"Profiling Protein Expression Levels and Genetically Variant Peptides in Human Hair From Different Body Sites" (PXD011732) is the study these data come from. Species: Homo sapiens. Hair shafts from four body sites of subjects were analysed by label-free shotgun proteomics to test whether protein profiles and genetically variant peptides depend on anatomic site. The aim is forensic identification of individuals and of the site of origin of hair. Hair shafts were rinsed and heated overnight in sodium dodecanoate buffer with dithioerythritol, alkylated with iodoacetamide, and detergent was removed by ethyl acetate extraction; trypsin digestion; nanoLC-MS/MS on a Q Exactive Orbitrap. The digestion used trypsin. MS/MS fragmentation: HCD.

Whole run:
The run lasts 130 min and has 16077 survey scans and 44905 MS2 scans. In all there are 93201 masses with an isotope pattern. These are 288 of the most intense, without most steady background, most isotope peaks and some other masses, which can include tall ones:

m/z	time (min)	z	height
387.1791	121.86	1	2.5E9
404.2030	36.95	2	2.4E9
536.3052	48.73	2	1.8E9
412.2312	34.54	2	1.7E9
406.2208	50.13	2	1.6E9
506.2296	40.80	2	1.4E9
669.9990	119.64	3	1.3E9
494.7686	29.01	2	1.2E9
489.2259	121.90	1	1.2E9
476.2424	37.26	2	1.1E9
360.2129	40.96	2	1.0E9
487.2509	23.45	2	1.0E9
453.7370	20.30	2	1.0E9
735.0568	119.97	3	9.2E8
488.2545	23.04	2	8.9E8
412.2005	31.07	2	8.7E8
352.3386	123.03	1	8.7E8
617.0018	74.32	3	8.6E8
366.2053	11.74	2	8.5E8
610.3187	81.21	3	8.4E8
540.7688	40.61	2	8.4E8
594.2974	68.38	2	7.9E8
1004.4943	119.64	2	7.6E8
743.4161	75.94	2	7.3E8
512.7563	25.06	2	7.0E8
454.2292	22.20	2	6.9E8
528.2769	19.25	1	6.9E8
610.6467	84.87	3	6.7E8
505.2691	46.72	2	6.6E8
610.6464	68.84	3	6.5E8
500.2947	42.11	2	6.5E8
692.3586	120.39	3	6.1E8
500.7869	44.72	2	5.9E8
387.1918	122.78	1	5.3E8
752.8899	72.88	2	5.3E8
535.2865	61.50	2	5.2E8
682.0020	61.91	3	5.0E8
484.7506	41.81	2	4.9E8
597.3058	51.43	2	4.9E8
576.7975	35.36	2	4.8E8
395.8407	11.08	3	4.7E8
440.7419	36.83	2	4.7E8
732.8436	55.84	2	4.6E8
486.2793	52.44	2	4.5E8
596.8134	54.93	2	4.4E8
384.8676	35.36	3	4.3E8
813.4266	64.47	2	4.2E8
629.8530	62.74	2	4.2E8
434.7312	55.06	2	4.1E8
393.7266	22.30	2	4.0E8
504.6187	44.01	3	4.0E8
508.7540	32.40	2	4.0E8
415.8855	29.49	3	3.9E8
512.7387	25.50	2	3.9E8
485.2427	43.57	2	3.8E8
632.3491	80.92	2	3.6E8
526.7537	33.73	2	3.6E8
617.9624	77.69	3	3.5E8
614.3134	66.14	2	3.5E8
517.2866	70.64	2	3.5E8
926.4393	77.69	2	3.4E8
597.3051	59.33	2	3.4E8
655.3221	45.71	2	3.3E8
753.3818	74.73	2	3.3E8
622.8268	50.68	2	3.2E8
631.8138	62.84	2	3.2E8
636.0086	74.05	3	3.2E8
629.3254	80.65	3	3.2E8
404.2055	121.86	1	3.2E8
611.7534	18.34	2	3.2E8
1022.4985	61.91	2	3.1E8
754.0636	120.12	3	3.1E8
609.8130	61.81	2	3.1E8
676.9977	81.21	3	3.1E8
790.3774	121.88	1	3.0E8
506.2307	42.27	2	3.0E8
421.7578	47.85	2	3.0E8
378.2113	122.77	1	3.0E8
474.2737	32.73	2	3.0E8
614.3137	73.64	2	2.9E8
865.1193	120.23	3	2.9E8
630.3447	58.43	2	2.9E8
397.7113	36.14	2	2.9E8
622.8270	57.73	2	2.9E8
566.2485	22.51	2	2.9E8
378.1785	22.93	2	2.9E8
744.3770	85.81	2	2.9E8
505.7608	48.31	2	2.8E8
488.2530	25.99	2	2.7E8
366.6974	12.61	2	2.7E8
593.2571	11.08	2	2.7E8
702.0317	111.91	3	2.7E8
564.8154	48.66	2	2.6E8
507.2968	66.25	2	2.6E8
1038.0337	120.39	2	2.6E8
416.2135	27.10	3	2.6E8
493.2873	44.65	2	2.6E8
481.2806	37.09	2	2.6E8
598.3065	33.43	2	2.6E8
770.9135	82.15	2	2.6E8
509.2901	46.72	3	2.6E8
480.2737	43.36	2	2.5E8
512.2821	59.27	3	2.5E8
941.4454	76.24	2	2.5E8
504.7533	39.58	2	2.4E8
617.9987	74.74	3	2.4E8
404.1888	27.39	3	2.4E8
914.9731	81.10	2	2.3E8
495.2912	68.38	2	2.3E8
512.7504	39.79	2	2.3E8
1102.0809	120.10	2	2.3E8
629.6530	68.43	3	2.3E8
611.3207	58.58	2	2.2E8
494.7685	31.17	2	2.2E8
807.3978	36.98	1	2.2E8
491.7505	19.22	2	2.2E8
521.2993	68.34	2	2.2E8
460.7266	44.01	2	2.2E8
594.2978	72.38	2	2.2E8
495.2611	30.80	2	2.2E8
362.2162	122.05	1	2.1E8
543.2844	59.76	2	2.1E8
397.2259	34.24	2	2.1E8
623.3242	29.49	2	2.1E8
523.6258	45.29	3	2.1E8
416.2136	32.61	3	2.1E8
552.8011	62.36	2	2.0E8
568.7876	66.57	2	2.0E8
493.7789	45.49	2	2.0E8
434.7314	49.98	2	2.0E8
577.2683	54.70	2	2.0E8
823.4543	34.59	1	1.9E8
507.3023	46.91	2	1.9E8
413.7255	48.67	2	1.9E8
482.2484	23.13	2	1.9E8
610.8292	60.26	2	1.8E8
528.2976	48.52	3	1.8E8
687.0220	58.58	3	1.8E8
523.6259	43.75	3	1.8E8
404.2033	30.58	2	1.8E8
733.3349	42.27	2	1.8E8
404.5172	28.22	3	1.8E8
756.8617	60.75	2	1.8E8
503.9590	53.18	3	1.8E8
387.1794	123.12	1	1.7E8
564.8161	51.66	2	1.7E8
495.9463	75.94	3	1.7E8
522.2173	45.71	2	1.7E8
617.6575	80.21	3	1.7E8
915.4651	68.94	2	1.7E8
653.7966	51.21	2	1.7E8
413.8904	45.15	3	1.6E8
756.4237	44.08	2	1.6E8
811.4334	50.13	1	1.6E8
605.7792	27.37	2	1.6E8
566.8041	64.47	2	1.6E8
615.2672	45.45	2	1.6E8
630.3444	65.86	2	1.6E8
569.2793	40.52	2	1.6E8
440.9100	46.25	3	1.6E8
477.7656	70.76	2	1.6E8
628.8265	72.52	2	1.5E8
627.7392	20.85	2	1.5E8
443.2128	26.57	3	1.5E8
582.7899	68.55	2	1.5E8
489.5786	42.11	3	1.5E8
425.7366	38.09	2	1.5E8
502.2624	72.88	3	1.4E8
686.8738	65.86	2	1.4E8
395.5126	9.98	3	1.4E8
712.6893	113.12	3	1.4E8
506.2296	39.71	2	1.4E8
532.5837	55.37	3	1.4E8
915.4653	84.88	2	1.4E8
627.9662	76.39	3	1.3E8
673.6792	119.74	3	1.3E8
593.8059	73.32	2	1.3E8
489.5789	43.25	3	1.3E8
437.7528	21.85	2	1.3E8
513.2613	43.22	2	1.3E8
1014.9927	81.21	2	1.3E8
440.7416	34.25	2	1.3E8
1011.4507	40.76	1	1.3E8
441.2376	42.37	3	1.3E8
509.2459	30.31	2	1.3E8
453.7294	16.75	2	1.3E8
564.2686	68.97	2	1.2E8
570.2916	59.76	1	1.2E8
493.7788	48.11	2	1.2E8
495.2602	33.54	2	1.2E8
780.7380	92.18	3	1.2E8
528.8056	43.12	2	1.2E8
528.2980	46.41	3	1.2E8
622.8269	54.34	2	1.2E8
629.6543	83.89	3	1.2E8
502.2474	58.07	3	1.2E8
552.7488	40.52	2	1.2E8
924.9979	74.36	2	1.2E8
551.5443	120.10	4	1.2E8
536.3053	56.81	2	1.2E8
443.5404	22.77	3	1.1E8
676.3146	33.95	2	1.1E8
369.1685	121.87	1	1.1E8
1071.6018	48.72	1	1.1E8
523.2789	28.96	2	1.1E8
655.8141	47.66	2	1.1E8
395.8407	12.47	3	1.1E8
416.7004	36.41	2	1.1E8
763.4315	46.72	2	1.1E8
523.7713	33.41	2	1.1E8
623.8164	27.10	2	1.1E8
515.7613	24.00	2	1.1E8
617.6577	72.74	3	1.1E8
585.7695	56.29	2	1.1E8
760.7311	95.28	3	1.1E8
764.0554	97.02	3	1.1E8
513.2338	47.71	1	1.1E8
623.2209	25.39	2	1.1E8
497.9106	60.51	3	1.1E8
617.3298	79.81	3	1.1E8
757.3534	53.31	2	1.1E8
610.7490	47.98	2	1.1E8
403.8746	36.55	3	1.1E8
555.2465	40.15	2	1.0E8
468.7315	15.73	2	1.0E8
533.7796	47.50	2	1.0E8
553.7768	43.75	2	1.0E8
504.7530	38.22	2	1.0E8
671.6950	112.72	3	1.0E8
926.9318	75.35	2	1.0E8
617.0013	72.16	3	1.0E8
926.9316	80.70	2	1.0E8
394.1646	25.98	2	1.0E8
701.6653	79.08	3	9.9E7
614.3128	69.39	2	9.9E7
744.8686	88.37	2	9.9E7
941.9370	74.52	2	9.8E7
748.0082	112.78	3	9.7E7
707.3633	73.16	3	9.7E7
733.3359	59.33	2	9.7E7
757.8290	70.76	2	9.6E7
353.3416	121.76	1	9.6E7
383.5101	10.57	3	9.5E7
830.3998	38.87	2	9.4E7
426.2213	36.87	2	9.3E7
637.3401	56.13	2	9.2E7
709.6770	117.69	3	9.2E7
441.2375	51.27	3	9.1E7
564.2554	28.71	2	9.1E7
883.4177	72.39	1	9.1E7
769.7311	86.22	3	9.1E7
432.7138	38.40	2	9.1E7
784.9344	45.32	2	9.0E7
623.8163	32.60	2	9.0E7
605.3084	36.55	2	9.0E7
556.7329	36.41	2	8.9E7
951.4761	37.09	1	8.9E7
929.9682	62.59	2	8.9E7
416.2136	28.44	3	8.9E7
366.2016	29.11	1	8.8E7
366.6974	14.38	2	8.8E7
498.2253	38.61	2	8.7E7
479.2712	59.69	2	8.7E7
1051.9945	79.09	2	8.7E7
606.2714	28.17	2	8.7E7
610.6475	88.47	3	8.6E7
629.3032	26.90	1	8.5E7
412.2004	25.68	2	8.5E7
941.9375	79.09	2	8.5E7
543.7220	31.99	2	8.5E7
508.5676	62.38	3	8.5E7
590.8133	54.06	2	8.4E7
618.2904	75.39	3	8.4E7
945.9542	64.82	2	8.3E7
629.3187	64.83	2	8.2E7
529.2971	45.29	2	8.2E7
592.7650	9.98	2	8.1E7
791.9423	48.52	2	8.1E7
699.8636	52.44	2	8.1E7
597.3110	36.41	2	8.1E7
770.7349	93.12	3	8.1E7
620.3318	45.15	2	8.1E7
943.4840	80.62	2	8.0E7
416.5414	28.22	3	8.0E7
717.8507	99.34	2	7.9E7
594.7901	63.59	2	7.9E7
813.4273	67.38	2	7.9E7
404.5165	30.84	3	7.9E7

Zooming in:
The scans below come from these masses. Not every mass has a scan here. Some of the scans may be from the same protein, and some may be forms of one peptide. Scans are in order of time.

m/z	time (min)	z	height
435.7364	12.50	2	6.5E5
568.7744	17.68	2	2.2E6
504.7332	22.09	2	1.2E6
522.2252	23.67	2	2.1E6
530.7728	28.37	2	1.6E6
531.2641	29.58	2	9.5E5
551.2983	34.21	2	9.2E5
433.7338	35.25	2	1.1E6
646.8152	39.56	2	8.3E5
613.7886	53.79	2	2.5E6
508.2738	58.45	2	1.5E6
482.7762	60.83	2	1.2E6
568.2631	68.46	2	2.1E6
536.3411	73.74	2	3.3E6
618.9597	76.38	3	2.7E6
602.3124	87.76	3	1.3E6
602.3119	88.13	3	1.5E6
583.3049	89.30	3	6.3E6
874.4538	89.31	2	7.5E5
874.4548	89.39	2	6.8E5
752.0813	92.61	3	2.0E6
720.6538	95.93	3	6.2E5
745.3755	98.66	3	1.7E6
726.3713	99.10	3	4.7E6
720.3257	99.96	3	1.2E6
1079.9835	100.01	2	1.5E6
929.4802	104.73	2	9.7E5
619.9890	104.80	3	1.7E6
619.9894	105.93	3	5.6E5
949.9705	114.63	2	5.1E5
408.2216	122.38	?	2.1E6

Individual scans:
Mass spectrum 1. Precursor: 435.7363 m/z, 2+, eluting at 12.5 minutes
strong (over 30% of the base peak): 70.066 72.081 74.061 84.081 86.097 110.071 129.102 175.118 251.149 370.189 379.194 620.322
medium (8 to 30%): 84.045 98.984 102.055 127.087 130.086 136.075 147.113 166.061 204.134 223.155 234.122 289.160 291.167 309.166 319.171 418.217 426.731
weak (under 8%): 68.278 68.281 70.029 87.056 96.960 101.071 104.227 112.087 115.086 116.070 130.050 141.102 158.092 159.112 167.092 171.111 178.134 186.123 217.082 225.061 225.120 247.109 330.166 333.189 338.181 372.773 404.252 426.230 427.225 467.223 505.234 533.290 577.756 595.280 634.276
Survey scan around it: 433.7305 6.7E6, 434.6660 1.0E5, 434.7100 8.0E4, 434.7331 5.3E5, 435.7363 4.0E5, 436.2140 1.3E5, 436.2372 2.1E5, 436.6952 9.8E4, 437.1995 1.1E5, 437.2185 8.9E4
Hits:
* LHSEISGK (prob. 0.99)
Protein: Desmoplakin (DSP, P15924)
Fragment assignments: 379.19 y7++, 251.15 b2, 620.32 y6, 86.10 L/I immonium, 129.10 y1-H2O, 110.07 H immonium, 370.19 y7-H2O++, 84.08 K-NH3 immonium, 147.11 y1, 426.73 parent-H2O++, 291.17 y3, 223.16 a2, 204.13 y2, 84.05 E-H2O immonium, 102.06 E immonium, 130.09 y1-NH3, 338.18 b3, 533.29 y5, 217.08 int SE, 404.25 y4, 330.17 int SEI, 186.12 y2-H2O, 427.23 parent-NH3++, 467.22 b4

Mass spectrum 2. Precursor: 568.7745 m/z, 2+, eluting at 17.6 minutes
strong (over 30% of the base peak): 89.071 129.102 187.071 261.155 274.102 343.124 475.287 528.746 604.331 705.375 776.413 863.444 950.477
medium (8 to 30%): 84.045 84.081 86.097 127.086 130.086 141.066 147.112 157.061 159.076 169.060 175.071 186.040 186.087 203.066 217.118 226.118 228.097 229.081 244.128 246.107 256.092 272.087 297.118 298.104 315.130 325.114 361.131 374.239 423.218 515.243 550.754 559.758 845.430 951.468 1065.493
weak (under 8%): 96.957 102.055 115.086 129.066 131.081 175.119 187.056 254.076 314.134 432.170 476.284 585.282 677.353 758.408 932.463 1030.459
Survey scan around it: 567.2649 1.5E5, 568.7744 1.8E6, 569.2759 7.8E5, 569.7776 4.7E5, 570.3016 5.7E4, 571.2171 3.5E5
Hits:
* AN[+0.9840]SSATETINK (prob. 0.98)
Protein: Desmoplakin (DSP, P15924)
Fragment assignments: 863.44 y8, 705.38 y6, 187.07 b2, 776.41 y7, 261.16 y2, 129.10 y1-H2O, 274.10 b3, 475.29 y4, 950.48 y9, 343.12 b4-H2O, 604.33 y5, 147.11 y1, 175.07 int SS, 157.06 int SS-H2O, 203.07 int N[+0.9840]S, 256.09 b3-H2O, 374.24 y3, 84.08 K-NH3 immonium, 159.08 a2, 244.13 y2-NH3, 246.11 a3, 1065.49 y10, 130.09 y1-NH3, 84.05 E-H2O immonium, 86.10 L/I immonium, 845.43 y8-H2O, 169.06 b2-H2O, 423.22 y8-H2O++, 361.13 b4, 758.41 y7-H2O, 102.06 E immonium, 432.17 b5, 932.46 y9-H2O

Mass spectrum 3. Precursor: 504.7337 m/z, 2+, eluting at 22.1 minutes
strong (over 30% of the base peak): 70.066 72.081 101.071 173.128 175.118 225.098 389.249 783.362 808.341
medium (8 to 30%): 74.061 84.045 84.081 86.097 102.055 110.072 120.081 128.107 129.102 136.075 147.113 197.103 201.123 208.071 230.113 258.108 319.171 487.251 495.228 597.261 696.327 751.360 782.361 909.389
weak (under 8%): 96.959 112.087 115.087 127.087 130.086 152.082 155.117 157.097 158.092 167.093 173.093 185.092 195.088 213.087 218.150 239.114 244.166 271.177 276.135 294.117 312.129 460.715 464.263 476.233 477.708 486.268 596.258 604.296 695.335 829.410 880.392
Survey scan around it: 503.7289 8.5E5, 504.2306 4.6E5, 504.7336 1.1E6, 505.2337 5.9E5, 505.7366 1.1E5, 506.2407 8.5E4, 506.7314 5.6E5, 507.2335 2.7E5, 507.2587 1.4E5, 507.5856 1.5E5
Hits:
* [+57.0215]-AEFQEEAK (prob. 0.65)
* AE[+57.0215]FQEEAK (prob. 0.05)
Protein: Desmoplakin (DSP, P15924), if the peptide is right
Fragment assignments (best match): 101.07 a1, 230.11 a2, 751.36 y6, 120.08 F immonium, 201.12 y2-NH3, 102.06 E immonium, 84.05 E-H2O immonium, 129.10 y1-H2O, 258.11 b2, 84.08 K-NH3 immonium, 147.11 y1, 476.23 y4, 130.09 y1-NH3, 880.39 y7, 604.30 y5, 218.15 y2

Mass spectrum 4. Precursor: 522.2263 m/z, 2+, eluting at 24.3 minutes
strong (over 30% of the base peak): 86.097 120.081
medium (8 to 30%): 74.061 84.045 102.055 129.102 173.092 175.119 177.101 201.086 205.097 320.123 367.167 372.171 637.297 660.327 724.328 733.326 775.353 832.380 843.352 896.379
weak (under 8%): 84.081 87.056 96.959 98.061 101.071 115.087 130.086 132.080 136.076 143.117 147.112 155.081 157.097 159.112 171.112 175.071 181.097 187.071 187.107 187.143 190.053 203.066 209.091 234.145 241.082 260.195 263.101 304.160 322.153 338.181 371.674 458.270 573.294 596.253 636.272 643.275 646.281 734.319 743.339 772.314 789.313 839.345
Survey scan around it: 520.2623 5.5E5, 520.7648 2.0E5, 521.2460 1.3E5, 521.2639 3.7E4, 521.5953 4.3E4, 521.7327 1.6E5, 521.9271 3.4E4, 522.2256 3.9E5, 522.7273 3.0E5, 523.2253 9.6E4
Hits:
* FGDSN[+0.9840]TVM[+15.9949]R (prob. 0.95)
Protein: Desmoplakin (DSP, P15924)
Fragment assignments: 120.08 F immonium, 205.10 b2, 74.06 T immonium, 175.12 y1, 896.38 y8, 177.10 a2, 724.33 y6, 637.30 y5, 320.12 b3, 832.38 y8-CH4SO, 660.33 y6-CH4SO, 775.35 y7-CH4SO, 458.27 y4-CH4SO, 322.15 y2

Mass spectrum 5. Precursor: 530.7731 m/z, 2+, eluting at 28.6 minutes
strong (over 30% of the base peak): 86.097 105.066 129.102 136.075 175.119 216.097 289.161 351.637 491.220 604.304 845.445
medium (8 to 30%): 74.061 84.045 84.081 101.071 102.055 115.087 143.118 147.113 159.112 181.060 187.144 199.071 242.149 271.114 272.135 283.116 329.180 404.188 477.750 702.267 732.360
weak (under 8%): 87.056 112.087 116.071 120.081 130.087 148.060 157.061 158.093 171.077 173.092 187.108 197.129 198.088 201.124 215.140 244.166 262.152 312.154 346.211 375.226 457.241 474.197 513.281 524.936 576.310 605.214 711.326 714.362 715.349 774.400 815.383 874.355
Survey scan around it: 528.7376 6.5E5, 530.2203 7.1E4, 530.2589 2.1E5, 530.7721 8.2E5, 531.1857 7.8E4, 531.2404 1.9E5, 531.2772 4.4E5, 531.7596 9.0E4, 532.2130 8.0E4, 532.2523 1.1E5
Hits:
* SQLQISN[+0.9840]NR (prob. 0.98)
Protein: Desmoplakin (DSP, P15924)
Fragment assignments: 216.10 b2, 289.16 y2, 86.10 L/I immonium, 175.12 y1, 491.22 y4, 845.45 y7, 604.30 y5, 732.36 y6, 84.05 Q-NH3 immonium, 242.15 int QL, 329.18 b3, 101.07 Q immonium, 199.07 b2-NH3, 404.19 y3, 272.14 y2-NH3, 112.09 R-NH3 immonium, 87.06 N immonium, 201.12 int IS, 457.24 b4, 312.15 b3-NH3, 198.09 b2-H2O, 474.20 y4-NH3, 158.09 y1-NH3

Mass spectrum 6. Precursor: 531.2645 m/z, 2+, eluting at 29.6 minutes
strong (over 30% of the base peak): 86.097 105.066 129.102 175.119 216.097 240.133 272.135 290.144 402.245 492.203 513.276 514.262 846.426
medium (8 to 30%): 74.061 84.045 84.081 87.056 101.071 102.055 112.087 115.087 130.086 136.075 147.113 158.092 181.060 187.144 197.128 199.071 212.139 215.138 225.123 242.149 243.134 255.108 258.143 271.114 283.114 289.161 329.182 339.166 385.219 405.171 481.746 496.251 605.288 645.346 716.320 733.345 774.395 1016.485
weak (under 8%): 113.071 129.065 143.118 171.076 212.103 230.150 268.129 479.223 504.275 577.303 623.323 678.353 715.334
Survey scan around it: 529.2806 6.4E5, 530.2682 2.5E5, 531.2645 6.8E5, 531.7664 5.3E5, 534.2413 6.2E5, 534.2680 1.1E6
Relative to scan 5, this peptide measures about 0.98 Da heavier. Shared peaks include scan 5's b2, b3 and y1. Moved by the same mass: scan 5's y2 to 290.14, y3 to 405.17, y4 to 492.20, y5 to 605.29, y6 to 733.35.
Hits:
* SQLQISN[+0.9840]N[+0.9840]R (prob. 0.99)
Protein: Desmoplakin (DSP, P15924)
Fragment assignments: 216.10 b2, 175.12 y1, 86.10 L/I immonium, 272.14 y2-H2O, 290.14 y2, 492.20 y4, 846.43 y7, 605.29 y5, 84.05 Q-NH3 immonium, 733.35 y6, 329.18 b3, 158.09 y1-NH3, 405.17 y3, 112.09 R-NH3 immonium, 101.07 Q immonium, 199.07 b2-NH3, 716.32 y6-NH3, 715.33 y6-H2O

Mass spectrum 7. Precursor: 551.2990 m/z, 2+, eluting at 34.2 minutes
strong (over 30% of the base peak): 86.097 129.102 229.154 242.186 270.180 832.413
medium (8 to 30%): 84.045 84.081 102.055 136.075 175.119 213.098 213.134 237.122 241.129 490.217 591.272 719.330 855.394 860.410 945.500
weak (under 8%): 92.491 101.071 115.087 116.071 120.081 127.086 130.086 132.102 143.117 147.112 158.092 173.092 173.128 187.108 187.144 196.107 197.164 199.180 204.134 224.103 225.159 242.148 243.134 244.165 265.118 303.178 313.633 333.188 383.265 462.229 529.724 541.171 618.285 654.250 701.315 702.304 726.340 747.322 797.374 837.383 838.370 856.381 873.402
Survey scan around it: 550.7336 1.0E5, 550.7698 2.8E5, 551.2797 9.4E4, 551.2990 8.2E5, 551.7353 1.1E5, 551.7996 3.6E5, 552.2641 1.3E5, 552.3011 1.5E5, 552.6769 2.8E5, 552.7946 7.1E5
Hits:
* [+57.0215]-VLLQEEGTR (prob. 0.85)
Protein: Desmoplakin (DSP, P15924)
Fragment assignments: 129.10 a1, 242.19 a2, 832.41 y7, 86.10 L/I immonium, 270.18 b2, 719.33 y6, 945.50 y8, 175.12 y1, 591.27 y5, 84.05 E-H2O immonium, 102.06 E immonium, 333.19 y3, 101.07 Q immonium, 462.23 y4, 702.30 y6-NH3, 383.27 b3, 701.32 y6-H2O, 242.15 int LQ, 158.09 y1-NH3

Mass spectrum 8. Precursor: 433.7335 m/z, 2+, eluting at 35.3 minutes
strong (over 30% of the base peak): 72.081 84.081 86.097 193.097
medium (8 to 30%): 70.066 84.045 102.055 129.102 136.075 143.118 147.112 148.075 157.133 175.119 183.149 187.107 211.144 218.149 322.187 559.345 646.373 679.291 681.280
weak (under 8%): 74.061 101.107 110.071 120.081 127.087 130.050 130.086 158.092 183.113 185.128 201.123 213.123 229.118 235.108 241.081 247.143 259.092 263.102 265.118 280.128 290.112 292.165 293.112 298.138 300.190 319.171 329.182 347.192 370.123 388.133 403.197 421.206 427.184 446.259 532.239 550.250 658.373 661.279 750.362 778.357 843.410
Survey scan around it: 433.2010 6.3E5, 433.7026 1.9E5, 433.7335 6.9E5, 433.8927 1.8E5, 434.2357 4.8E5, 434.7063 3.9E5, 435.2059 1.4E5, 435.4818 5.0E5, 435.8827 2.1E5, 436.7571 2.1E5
Hits:
* [+57.0215]-YSLVEAK (prob. 0.75)
Protein: Desmoplakin (DSP, P15924), if the peptide is right
Fragment assignments: 72.08 V immonium, 84.08 K-NH3 immonium, 86.10 L/I immonium, 193.10 a1, 129.10 y1-H2O, 136.08 Y immonium, 102.06 E immonium, 218.15 y2, 646.37 y6, 559.35 y5, 84.05 E-H2O immonium, 147.11 y1, 403.20 b3-H2O, 130.09 y1-NH3, 201.12 y2-NH3, 446.26 y4, 421.21 b3, 329.18 y3-H2O, 347.19 y3, 229.12 int VE, 101.11 K immonium, 290.11 b2-H2O, 300.19 int SLV, 280.13 a2

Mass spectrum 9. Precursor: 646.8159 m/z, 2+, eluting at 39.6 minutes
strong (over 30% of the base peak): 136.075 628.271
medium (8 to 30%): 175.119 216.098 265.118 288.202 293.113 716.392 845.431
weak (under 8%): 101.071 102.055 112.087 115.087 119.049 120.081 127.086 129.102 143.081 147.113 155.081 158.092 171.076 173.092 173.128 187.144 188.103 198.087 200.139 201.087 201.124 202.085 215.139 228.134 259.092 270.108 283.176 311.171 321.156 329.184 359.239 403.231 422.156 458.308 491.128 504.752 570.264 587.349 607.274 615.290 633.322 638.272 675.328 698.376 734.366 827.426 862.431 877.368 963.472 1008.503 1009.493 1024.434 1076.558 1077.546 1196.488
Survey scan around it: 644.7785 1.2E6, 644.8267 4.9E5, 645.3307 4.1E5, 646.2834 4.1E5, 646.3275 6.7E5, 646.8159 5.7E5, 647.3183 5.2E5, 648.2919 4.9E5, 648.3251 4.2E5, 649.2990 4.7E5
Hits:
* NTLTQTTEN[+0.9840]LR at M+1 (prob. 0.90)
Protein: Desmoplakin (DSP, P15924)
Fragment assignments: 288.20 y2, 175.12 y1, 216.10 b2, 963.47 y8, 188.10 a2, 734.37 y6, 198.09 b2-H2O, 1076.56 y9, 102.06 E immonium, 862.43 y7, 158.09 y1-NH3, 403.23 y3, 101.07 Q immonium, 311.17 b3-H2O, 112.09 R-NH3 immonium, 329.18 b3, 633.32 y5

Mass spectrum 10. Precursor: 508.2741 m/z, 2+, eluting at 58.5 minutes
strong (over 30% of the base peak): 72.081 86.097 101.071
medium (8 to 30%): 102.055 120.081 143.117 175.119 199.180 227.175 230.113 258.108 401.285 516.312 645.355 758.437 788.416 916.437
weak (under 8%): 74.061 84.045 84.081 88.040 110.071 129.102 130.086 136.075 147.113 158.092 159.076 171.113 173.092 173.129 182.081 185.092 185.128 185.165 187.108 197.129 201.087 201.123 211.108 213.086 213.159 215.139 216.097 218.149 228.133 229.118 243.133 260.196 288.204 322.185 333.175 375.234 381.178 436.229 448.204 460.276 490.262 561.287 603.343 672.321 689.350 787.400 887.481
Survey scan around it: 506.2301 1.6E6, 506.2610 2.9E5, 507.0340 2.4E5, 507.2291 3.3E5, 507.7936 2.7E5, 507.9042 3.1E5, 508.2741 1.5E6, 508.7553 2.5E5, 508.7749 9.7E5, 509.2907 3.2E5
Hits:
* QQ[+0.9840]LEVELR (prob. 0.98)
Protein: Desmoplakin (DSP, P15924)
Fragment assignments: 86.10 L/I immonium, 72.08 V immonium, 101.07 a1, 230.11 a2, 758.44 y6, 258.11 b2, 175.12 y1, 516.31 y4, 645.36 y5, 102.06 E immonium, 84.05 E-H2O immonium, 201.12 int EV-CO, 215.14 int Q[+0.9840]L-CO, 887.48 y7, 288.20 y2, 243.13 int Q[+0.9840]L, 229.12 int EV, 158.09 y1-NH3, 211.11 int EV-H2O

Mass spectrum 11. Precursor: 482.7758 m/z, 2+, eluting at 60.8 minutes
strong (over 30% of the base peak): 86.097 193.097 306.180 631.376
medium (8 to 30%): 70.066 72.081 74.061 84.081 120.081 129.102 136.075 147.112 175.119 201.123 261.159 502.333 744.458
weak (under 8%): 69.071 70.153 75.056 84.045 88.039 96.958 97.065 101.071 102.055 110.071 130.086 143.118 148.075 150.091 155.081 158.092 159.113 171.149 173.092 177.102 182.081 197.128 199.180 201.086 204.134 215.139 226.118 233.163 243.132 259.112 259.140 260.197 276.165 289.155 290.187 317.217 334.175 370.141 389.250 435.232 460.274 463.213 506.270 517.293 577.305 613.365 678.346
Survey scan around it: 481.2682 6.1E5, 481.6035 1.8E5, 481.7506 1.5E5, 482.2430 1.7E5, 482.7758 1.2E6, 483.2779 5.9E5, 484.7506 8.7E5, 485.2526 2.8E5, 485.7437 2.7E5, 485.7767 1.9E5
Hits:
* [+57.0215]-YIELLTR (prob. 0.85)
Protein: Desmoplakin (DSP, P15924)
Fragment assignments: 86.10 L/I immonium, 193.10 a1, 631.38 y5, 306.18 a2, 744.46 y6, 136.08 Y immonium, 502.33 y4, 175.12 y1, 74.06 T immonium, 84.05 E-H2O immonium, 102.06 E immonium, 389.25 y3, 613.37 y5-H2O, 259.14 y2-NH3, 334.18 b2, 276.17 y2, 215.14 int LT, 463.21 b3, 243.13 int IE, 197.13 int LT-H2O, 158.09 y1-NH3

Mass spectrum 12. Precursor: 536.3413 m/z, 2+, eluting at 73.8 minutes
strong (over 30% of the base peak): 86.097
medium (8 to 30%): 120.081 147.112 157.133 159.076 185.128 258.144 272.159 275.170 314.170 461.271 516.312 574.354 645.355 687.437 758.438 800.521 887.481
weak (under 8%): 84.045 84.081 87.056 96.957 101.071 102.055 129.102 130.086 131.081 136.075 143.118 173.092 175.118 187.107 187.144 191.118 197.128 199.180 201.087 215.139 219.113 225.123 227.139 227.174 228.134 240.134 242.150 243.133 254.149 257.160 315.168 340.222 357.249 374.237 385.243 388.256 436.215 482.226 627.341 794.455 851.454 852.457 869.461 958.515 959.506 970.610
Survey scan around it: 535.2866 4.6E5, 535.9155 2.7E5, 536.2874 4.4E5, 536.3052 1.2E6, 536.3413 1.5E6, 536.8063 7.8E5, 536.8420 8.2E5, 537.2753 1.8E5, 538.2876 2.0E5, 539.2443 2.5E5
Hits:
* TGLLLLSVQK (prob. 0.99)
Protein: Desmoplakin (DSP, P15924)
Fragment assignments: 86.10 L/I immonium, 272.16 b3, 687.44 y6, 574.35 y5, 800.52 y7, 159.08 b2, 275.17 y2, 461.27 y4, 147.11 y1, 258.14 y2-NH3, 129.10 y1-H2O, 199.18 int LL-CO, 257.16 y2-H2O, 227.17 int LL, 101.07 Q immonium, 84.05 Q-NH3 immonium, 385.24 b4, 130.09 y1-NH3, 84.08 K-NH3 immonium, 131.08 a2, 374.24 y3, 357.25 a4, 228.13 int VQ, 187.11 int SV, 254.15 b3-H2O

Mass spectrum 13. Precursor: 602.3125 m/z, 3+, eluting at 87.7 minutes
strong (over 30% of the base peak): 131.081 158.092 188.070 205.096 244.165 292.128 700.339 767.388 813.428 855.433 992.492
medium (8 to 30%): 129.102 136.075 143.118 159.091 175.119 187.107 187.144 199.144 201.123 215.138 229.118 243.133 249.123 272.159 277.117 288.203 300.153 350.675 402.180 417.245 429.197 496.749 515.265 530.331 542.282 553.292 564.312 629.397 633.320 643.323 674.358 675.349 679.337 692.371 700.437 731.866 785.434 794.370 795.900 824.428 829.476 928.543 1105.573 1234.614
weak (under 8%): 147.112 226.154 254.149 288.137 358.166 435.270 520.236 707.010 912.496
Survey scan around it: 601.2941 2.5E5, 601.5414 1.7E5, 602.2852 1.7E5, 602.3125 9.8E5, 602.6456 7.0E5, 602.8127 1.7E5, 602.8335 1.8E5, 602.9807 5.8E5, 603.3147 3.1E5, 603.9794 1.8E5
Hits:
* [+57.0215]-TIADLELHYQEFIR (prob. 0.55)
Protein: Desmoplakin (DSP, P15924), if the peptide is right
Fragment assignments: 244.17 a2, 292.13 int YQ, 767.39 y12++, 855.43 y6, 992.49 y7, 813.43 b7, 131.08 a1, 158.09 y1-NH3, 175.12 y1, 496.75 y7++, 288.20 y2, 692.37 y5, 674.36 y10++, 1105.57 y8, 300.15 int IAD, 429.20 int ADLE, 272.16 b2, 136.08 Y immonium, 201.12 int DL-CO, 564.31 y4, 553.29 y8++, 243.13 int LE, 731.87 y11++, 229.12 int DL, 249.12 int EF-CO, 1234.61 y9, 785.43 a7, 215.14 int LE-CO, 675.35 y5-NH3, 277.12 int EF, 435.27 y3, 254.15 b2-H2O

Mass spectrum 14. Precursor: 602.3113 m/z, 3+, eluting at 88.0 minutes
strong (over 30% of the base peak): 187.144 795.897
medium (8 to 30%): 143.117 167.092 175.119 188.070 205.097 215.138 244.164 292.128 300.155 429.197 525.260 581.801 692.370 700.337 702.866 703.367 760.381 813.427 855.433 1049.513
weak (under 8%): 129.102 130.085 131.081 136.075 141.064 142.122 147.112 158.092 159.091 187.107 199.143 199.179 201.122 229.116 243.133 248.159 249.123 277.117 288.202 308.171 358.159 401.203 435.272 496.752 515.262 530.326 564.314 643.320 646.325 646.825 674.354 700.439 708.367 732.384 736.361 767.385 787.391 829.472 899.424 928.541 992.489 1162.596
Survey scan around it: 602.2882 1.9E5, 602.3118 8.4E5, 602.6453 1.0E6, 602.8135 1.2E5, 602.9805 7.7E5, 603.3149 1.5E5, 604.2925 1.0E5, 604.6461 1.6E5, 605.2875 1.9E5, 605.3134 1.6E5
Hits: none found

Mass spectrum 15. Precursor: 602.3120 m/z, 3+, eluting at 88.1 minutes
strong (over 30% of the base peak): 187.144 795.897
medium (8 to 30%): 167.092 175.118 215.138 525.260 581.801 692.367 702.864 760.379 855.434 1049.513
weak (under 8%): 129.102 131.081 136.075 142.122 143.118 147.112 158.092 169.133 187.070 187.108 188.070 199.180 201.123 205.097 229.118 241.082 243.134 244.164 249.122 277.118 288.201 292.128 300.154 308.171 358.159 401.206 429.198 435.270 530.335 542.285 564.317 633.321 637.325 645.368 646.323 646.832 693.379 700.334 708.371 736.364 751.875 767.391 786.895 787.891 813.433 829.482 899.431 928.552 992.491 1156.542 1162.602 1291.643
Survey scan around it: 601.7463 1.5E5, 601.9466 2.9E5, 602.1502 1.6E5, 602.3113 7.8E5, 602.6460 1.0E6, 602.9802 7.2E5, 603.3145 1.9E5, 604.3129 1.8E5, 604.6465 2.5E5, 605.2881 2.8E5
Hits:
* TIADLELH[+57.0215]YQEFIR (prob. 0.75)
Protein: Desmoplakin (DSP, P15924), if the peptide is right
Fragment assignments: 187.14 a2, 795.90 y12++, 855.43 y6, 215.14 b2, 1049.51 y7, 525.26 y7++, 175.12 y1, 702.86 y10++, 760.38 y11++, 581.80 y8++, 692.37 y5, 136.08 Y immonium, 300.15 int IAD, 1162.60 y8, 429.20 int ADLE, 201.12 int DL-CO, 646.32 y9++, 243.13 int LE, 435.27 y3, 229.12 int DL, 292.13 int YQ, 288.20 y2, 358.16 int DLE, 401.21 b4, 786.90 y12-H2O++, 158.09 y1-NH3, 564.32 y4, 1291.64 y9, 249.12 int EF-CO, 187.07 int AD, 308.17 int LH[+57.0215], 277.12 int EF

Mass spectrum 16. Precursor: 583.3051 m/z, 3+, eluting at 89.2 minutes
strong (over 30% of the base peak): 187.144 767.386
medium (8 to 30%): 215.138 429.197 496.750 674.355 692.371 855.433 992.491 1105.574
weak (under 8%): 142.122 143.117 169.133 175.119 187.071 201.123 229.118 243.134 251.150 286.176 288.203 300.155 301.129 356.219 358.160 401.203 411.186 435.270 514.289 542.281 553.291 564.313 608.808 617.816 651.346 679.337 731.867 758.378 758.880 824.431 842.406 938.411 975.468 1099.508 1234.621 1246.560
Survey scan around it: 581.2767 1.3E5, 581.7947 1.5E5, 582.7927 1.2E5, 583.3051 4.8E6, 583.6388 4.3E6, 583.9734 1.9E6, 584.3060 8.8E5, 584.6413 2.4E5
Hits:
* TIADLELHYQEFIR (prob. 0.99)
Protein: Desmoplakin (DSP, P15924)
Fragment assignments: 187.14 a2, 767.39 y12++, 855.43 y6, 992.49 y7, 215.14 b2, 496.75 y7++, 1105.57 y8, 674.36 y10++, 429.20 int ADLE, 692.37 y5, 300.16 int IAD, 731.87 y11++, 175.12 y1, 553.29 y8++, 243.13 int LE, 435.27 y3, 358.16 int DLE, 617.82 y9++, 251.15 int LH, 758.88 y12-NH3++, 1234.62 y9, 564.31 y4, 608.81 y9-H2O++, 401.20 b4, 758.38 y12-H2O++, 201.12 int DL-CO, 229.12 int DL, 288.20 y2, 514.29 b5, 286.18 b3, 187.07 int AD, 356.22 int LEL, 301.13 int HY, 975.47 y7-NH3

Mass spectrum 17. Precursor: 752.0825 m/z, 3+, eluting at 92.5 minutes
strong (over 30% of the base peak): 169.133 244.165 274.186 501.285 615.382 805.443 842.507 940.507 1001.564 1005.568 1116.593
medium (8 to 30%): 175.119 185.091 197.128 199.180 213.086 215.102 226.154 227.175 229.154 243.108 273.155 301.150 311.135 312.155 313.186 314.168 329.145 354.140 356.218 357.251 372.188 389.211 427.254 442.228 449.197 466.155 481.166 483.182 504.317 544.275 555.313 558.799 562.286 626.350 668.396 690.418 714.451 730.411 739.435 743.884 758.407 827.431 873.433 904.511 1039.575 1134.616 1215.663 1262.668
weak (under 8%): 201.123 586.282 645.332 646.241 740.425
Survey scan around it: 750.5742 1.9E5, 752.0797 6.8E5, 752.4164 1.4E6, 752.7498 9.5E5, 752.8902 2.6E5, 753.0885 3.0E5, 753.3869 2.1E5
Hits:
* LLEAQIASGGVVDPVN[+0.9840]SVFLPK (prob. 0.99)
Protein: Desmoplakin (DSP, P15924)
Fragment assignments: 1001.56 y9, 805.44 y7, 244.17 y2, 501.29 y9++, 169.13 int PV-CO, 1116.59 y10, 940.51 b10, 555.31 b5, 199.18 a2, 904.51 y8, 690.42 y6, 227.18 b2, 197.13 int PV, 668.40 b6, 758.41 y15++, 1215.66 y11, 1039.58 b11, 312.16 int VDP, 739.44 b7, 329.15 int EAQ, 504.32 y4, 442.23 int LEAQ, 356.22 b3, 427.25 b4, 314.17 int LEA, 213.09 int DP, 357.25 y3, 301.15 int SGGV, 215.10 int VD, 185.09 int DP-CO, 226.15 y2-H2O, 558.80 y10++, 313.19 int AQI, 311.14 int EAQ-H2O

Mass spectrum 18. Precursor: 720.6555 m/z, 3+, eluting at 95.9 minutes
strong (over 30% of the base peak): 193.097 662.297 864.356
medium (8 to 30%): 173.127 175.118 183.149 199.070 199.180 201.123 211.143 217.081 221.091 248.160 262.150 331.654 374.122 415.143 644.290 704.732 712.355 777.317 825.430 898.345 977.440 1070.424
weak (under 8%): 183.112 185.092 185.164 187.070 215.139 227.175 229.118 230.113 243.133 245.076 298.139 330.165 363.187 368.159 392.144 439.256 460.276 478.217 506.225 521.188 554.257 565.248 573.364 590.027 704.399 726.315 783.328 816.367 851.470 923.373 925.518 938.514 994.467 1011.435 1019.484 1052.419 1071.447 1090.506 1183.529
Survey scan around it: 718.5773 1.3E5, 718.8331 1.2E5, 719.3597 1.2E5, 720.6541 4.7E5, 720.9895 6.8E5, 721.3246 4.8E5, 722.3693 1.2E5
Hits:
* GYFN[+0.9840]EELSEILSDPSDDTK (prob. 0.90)
Protein: Desmoplakin (DSP, P15924)
Fragment assignments: 662.30 y6, 864.36 y8, 193.10 a2, 977.44 y9, 201.12 int LS, 777.32 y7, 217.08 int SE, 415.14 int DPSD, 248.16 y2, 221.09 b2, 1070.42 b9, 331.65 y6++, 644.29 y6-H2O, 199.07 int SE-H2O, 199.18 int IL-CO, 173.13 int LS-CO, 215.14 int EL-CO, 363.19 y3, 1090.51 y10, 183.11 int LS-H2O, 185.09 int PS, 565.25 y5, 243.13 int EL, 478.22 y4, 1052.42 b9-H2O, 330.17 int ELS, 368.16 b3, 1183.53 b10, 245.08 int N[+0.9840]E, 227.18 int IL, 521.19 int FN[+0.9840]EE, 923.37 b8-H2O, 392.14 int FN[+0.9840]E

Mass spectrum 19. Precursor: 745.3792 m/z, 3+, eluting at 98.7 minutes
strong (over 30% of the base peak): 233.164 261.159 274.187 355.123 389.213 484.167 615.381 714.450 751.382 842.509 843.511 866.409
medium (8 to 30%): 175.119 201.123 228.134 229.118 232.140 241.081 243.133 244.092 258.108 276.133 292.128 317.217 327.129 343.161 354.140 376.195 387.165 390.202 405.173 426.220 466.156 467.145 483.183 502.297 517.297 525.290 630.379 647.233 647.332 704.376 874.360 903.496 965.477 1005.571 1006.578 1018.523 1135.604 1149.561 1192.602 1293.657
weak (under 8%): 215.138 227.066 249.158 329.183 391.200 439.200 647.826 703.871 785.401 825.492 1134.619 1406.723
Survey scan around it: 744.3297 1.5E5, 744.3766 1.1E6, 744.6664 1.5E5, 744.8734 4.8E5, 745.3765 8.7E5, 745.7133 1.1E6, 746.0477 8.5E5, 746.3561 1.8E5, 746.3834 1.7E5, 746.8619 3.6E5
Hits:
* FLEFQYLTGGLVDPEVH[+57.0215]GR (prob. 0.90)
Protein: Desmoplakin (DSP, P15924)
Fragment assignments: 751.38 y6, 233.16 a2, 261.16 b2, 866.41 y7, 390.20 b3, 965.48 y8, 175.12 y1, 1293.66 y12, 376.20 y6++, 1192.60 y11, 426.22 y3, 232.14 y2, 387.17 int EFQ-H2O, 525.29 y4, 647.33 y12++, 704.38 y13++ M+1, 405.17 int EFQ, 228.13 int GGL, 1406.72 y13, 703.87 y13++, 329.18 int LTGG, 439.20 int FQY, 785.40 y14++

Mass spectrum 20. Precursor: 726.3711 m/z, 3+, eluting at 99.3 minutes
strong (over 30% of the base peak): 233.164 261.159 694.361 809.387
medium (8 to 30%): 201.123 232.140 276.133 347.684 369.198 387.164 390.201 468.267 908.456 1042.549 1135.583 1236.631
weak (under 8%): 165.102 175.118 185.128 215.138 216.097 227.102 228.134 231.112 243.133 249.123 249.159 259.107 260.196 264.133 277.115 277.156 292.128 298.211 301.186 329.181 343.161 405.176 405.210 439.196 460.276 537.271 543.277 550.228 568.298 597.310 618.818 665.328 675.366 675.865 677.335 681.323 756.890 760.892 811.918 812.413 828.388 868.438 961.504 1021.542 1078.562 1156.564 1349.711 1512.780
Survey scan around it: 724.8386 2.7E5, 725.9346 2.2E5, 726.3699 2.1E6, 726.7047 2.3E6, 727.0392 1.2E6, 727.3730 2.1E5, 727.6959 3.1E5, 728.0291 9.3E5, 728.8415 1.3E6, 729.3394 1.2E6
Against scan 19, this peptide measures about 57.02 Da lighter. Recurring here: scan 19's b2, b3, y1 and y2. Shifted by that mass, divided by the ion's charge: scan 19's y3 to 369.20, y4 to 468.27, y6 to 694.36, y6++ to 347.68, y7 to 809.39.
Hits:
* FLEFQYLTGGLVDPEVHGR (prob. 0.99)
Protein: Desmoplakin (DSP, P15924)
Fragment assignments: 694.36 y6, 233.16 a2, 809.39 y7, 261.16 b2, 347.68 y6++, 1236.63 y12, 908.46 y8, 1135.58 y11, 390.20 b3, 369.20 y3, 276.13 int FQ, 468.27 y4, 387.16 int EFQ-H2O, 232.14 y2, 1078.56 y10, 439.20 int FQY, 243.13 int LE, 1349.71 y13, 618.82 y12++, 329.18 int LTGG, 597.31 y5, 405.18 int EFQ, 249.16 int YL-CO, 259.11 int EF-H2O, 216.10 int TGG, 756.89 y14++, 812.41 y15-NH3++, 175.12 y1, 215.14 int LT, 1021.54 y9, 228.13 int GGL, 292.13 int QY, 828.39 b6, 277.16 int YL, 1156.56 b10, 665.33 b5, 249.12 int EF-CO, 1512.78 y14, 677.34 y6-NH3, 405.21 int QYL, 264.13 int QY-CO, 568.30 y11++, 277.12 int EF, 537.27 b4, 227.10 int PE, 675.87 y13++ M+1, 675.37 y13++, 811.92 y15-H2O++

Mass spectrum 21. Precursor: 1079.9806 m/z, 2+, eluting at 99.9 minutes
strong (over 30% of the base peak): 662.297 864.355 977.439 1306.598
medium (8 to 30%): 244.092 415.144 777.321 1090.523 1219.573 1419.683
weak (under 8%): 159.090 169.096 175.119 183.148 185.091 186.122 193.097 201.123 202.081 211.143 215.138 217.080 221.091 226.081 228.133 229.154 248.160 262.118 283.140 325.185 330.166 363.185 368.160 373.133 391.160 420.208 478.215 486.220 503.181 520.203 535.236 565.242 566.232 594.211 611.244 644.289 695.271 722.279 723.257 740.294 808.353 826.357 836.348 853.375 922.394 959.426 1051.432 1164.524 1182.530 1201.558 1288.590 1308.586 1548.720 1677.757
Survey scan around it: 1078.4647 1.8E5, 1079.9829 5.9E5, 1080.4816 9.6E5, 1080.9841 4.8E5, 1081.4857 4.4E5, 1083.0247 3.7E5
Compared with scan 18, this peptide measures about 1.00 Da lighter. Shared peaks include that scan's y3, y4, y5, y6, y7, y8, y9 and y10. Shifted by that mass: scan 18's b10 to 1182.53.
Hits:
* GYFNEELSEILSDPSDDTK (prob. 0.99)
Protein: Desmoplakin (DSP, P15924)
Fragment assignments: 662.30 y6, 864.36 y8, 977.44 y9, 1306.60 y12, 1090.52 y10, 1419.68 y13, 777.32 y7, 1219.57 y11, 244.09 int NE, 415.14 int DPSD, 1548.72 y14, 248.16 y2, 262.12 int FN, 644.29 y6-H2O, 193.10 a2, 373.13 int NEE, 611.24 b5, 723.26 b6-NH3, 221.09 b2, 836.35 b7-NH3, 363.19 y3, 1051.43 b9-H2O, 594.21 b5-NH3, 201.12 int LS, 478.22 y4, 853.38 b7, 1182.53 b10, 368.16 b3, 520.20 int FNEE, 740.29 b6, 1201.56 y11-H2O, 391.16 int FNE, 185.09 int PS, 1677.76 y15, 226.08 int NE-H2O, 565.24 y5, 1164.52 b10-H2O, 1288.59 y12-H2O, 486.22 int NEEL, 330.17 int ELS, 922.39 b8-H2O, 722.28 b6-H2O, 959.43 y9-H2O, 217.08 int SE

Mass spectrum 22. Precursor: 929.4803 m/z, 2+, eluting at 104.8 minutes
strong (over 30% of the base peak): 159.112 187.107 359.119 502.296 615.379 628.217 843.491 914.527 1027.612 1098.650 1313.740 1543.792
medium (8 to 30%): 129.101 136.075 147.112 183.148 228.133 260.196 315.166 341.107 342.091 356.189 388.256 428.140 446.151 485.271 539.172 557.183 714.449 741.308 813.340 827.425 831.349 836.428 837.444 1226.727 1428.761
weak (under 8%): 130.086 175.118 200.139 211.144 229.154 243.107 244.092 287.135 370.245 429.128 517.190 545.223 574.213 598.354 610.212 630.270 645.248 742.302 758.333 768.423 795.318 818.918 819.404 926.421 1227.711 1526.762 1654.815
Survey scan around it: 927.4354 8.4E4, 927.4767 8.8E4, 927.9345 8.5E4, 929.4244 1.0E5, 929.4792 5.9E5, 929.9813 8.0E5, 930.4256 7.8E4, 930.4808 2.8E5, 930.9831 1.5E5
Hits:
* SVQN[+0.9840]DSQAIAEVLNQLK (prob. 0.99)
Protein: Desmoplakin (DSP, P15924)
Fragment assignments: 914.53 y8, 159.11 a2, 1098.65 y10, 1027.61 y9, 1543.79 y14, 615.38 y5, 187.11 b2, 502.30 y4, 359.12 int QN[+0.9840]D, 1313.74 y12, 843.49 y7, 827.43 y15-H2O++, 836.43 y15++, 315.17 b3, 714.45 y6, 147.11 y1, 446.15 int QN[+0.9840]DS, 260.20 y2, 228.13 int VQ, 356.19 int LNQ, 388.26 y3, 831.35 b8, 1428.76 y13, 813.34 b8-H2O, 485.27 y4-NH3, 129.10 y1-H2O, 1526.76 y14-NH3, 742.30 b7-H2O, 1654.82 y15-NH3, 244.09 int QN[+0.9840], 200.14 int VQ-CO, 243.11 int NQ, 287.14 int SQA, 598.35 y5-NH3, 370.25 y3-H2O, 545.22 b5, 130.09 y1-NH3, 926.42 b9-H2O

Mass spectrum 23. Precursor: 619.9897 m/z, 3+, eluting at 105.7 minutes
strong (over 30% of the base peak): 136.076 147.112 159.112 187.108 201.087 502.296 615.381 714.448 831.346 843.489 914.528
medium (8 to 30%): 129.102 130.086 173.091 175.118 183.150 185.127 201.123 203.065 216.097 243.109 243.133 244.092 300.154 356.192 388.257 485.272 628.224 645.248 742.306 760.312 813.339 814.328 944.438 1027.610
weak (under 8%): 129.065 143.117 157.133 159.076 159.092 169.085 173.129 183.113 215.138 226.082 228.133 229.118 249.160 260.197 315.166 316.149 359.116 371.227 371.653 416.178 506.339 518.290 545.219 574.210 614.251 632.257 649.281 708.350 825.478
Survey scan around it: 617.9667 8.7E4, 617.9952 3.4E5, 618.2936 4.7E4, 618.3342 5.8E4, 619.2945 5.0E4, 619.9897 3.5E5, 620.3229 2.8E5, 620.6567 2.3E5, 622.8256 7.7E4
Same neutral mass as scan 22, at another charge. Recurring here: scan 22's y2, y3, y4, y5, y6, y7, y8 and y9.
Hits:
* SVQN[+0.9840]DSQAIAEVLNQLK (prob. 0.65)
* SVQ[+0.9840]NDSQAIAEVLNQLK (prob. 0.35)
Protein: Desmoplakin (DSP, P15924)
Fragment assignments (best match): 914.53 y8, 159.11 a2, 615.38 y5, 843.49 y7, 714.45 y6, 502.30 y4, 831.35 b8, 187.11 b2, 201.09 int AE, 147.11 y1, 129.10 y1-H2O, 813.34 b8-H2O, 1027.61 y9, 760.31 b7, 130.09 y1-NH3, 173.09 int AE-CO, 201.12 int EV-CO, 742.31 b7-H2O, 356.19 int LNQ, 216.10 int SQ, 185.13 int AI, 300.15 int AEV, 388.26 y3, 814.33 b8-NH3, 243.11 int NQ, 944.44 b9, 244.09 int QN[+0.9840], 203.07 int DS, 485.27 y4-NH3, 825.48 y7-H2O, 229.12 int EV, 228.13 int VQ, 260.20 y2, 545.22 b5, 371.23 y3-NH3, 157.13 int AI-CO, 632.26 b6, 315.17 b3, 359.12 int QN[+0.9840]D

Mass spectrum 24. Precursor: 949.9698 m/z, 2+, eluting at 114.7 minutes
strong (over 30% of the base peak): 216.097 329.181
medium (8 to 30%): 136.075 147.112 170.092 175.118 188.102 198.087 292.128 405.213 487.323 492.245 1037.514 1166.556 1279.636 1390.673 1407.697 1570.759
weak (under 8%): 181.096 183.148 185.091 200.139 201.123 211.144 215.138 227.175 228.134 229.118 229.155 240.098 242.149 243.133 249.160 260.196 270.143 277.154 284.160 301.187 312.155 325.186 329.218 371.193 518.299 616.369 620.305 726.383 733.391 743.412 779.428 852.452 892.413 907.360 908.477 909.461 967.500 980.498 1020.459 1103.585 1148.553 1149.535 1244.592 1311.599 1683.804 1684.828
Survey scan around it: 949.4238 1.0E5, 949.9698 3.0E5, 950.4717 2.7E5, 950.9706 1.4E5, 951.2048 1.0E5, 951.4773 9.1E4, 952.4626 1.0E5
Hits:
* [+57.0215]-SAIYQLEEEYENLLK (prob. 0.75)
Protein: Desmoplakin (DSP, P15924), if the peptide is right
Fragment assignments: 216.10 b2, 329.18 b3, 1279.64 y10, 188.10 a2, 1570.76 y12, 1166.56 y9, 198.09 b2-H2O, 136.08 Y immonium, 1407.70 y11, 147.11 y1, 1037.51 y8, 292.13 int YQ, 492.25 b4, 405.21 int IYQ, 1390.67 y11-NH3, 487.32 y4, 260.20 y2, 301.19 a3, 779.43 y6, 228.13 int NL, 733.39 b6, 616.37 y5, 620.31 b5, 249.16 int IY-CO, 908.48 y7, 215.14 int LE-CO, 243.13 int LE, 1149.54 y9-NH3, 518.30 int IYQL, 277.15 int IY, 1148.55 y9-H2O, 371.19 int QLE, 227.18 int LL, 200.14 int NL-CO, 242.15 int QL

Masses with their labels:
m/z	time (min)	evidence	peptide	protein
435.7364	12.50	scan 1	LHSEISGK	DSP
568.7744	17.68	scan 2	AN[+0.9840]SSATETINK	DSP
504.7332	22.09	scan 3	[+57.0215]-AEFQEEAK (uncertain)	DSP, if the peptide is right
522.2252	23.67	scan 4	FGDSN[+0.9840]TVM[+15.9949]R	DSP
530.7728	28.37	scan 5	SQLQISN[+0.9840]NR	DSP
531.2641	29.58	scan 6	SQLQISN[+0.9840]N[+0.9840]R	DSP
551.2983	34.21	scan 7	[+57.0215]-VLLQEEGTR	DSP
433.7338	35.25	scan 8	[+57.0215]-YSLVEAK (uncertain)	DSP, if the peptide is right
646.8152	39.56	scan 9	NTLTQTTEN[+0.9840]LR at M+1	DSP
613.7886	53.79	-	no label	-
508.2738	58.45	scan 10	QQ[+0.9840]LEVELR	DSP
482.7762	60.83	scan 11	[+57.0215]-YIELLTR	DSP
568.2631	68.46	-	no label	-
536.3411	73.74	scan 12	TGLLLLSVQK	DSP
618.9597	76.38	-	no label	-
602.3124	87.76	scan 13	[+57.0215]-TIADLELHYQEFIR (uncertain)	DSP, if the peptide is right
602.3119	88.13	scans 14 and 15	TIADLELH[+57.0215]YQEFIR (uncertain)	DSP, if the peptide is right
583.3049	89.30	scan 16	TIADLELHYQEFIR	DSP
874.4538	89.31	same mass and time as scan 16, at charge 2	TIADLELHYQEFIR	DSP
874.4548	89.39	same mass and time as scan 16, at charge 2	TIADLELHYQEFIR	DSP
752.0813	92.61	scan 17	LLEAQIASGGVVDPVN[+0.9840]SVFLPK	DSP
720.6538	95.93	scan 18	GYFN[+0.9840]EELSEILSDPSDDTK	DSP
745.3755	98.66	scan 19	FLEFQYLTGGLVDPEVH[+57.0215]GR	DSP
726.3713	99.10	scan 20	FLEFQYLTGGLVDPEVHGR	DSP
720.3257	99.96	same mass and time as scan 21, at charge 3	GYFNEELSEILSDPSDDTK	DSP
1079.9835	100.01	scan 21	GYFNEELSEILSDPSDDTK	DSP
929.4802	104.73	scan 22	SVQN[+0.9840]DSQAIAEVLNQLK	DSP
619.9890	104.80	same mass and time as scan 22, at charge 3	SVQN[+0.9840]DSQAIAEVLNQLK	DSP
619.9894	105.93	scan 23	SVQN[+0.9840]DSQAIAEVLNQLK (site uncertain)	DSP
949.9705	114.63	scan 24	[+57.0215]-SAIYQLEEEYENLLK (uncertain)	DSP, if the peptide is right
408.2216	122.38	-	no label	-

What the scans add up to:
- Scans 1, 2, 4, 5, 6, 7, 9, 10, 11, 12, 16, 17, 18, 19, 20, 21, 22 and 23: 14 peptides of Desmoplakin (DSP, P15924). These scans cover residues 579-592, 711-727, 917-925, 933-940, 1003-1009, 1176-1184, 1414-1424, 1445-1452, 1517-1527, 1754-1762, 2124-2145, 2196-2205, 2395-2413 and 2726-2744 of its 2871 residues. Scans 3, 8, 13, 15 and 24 may belong here too.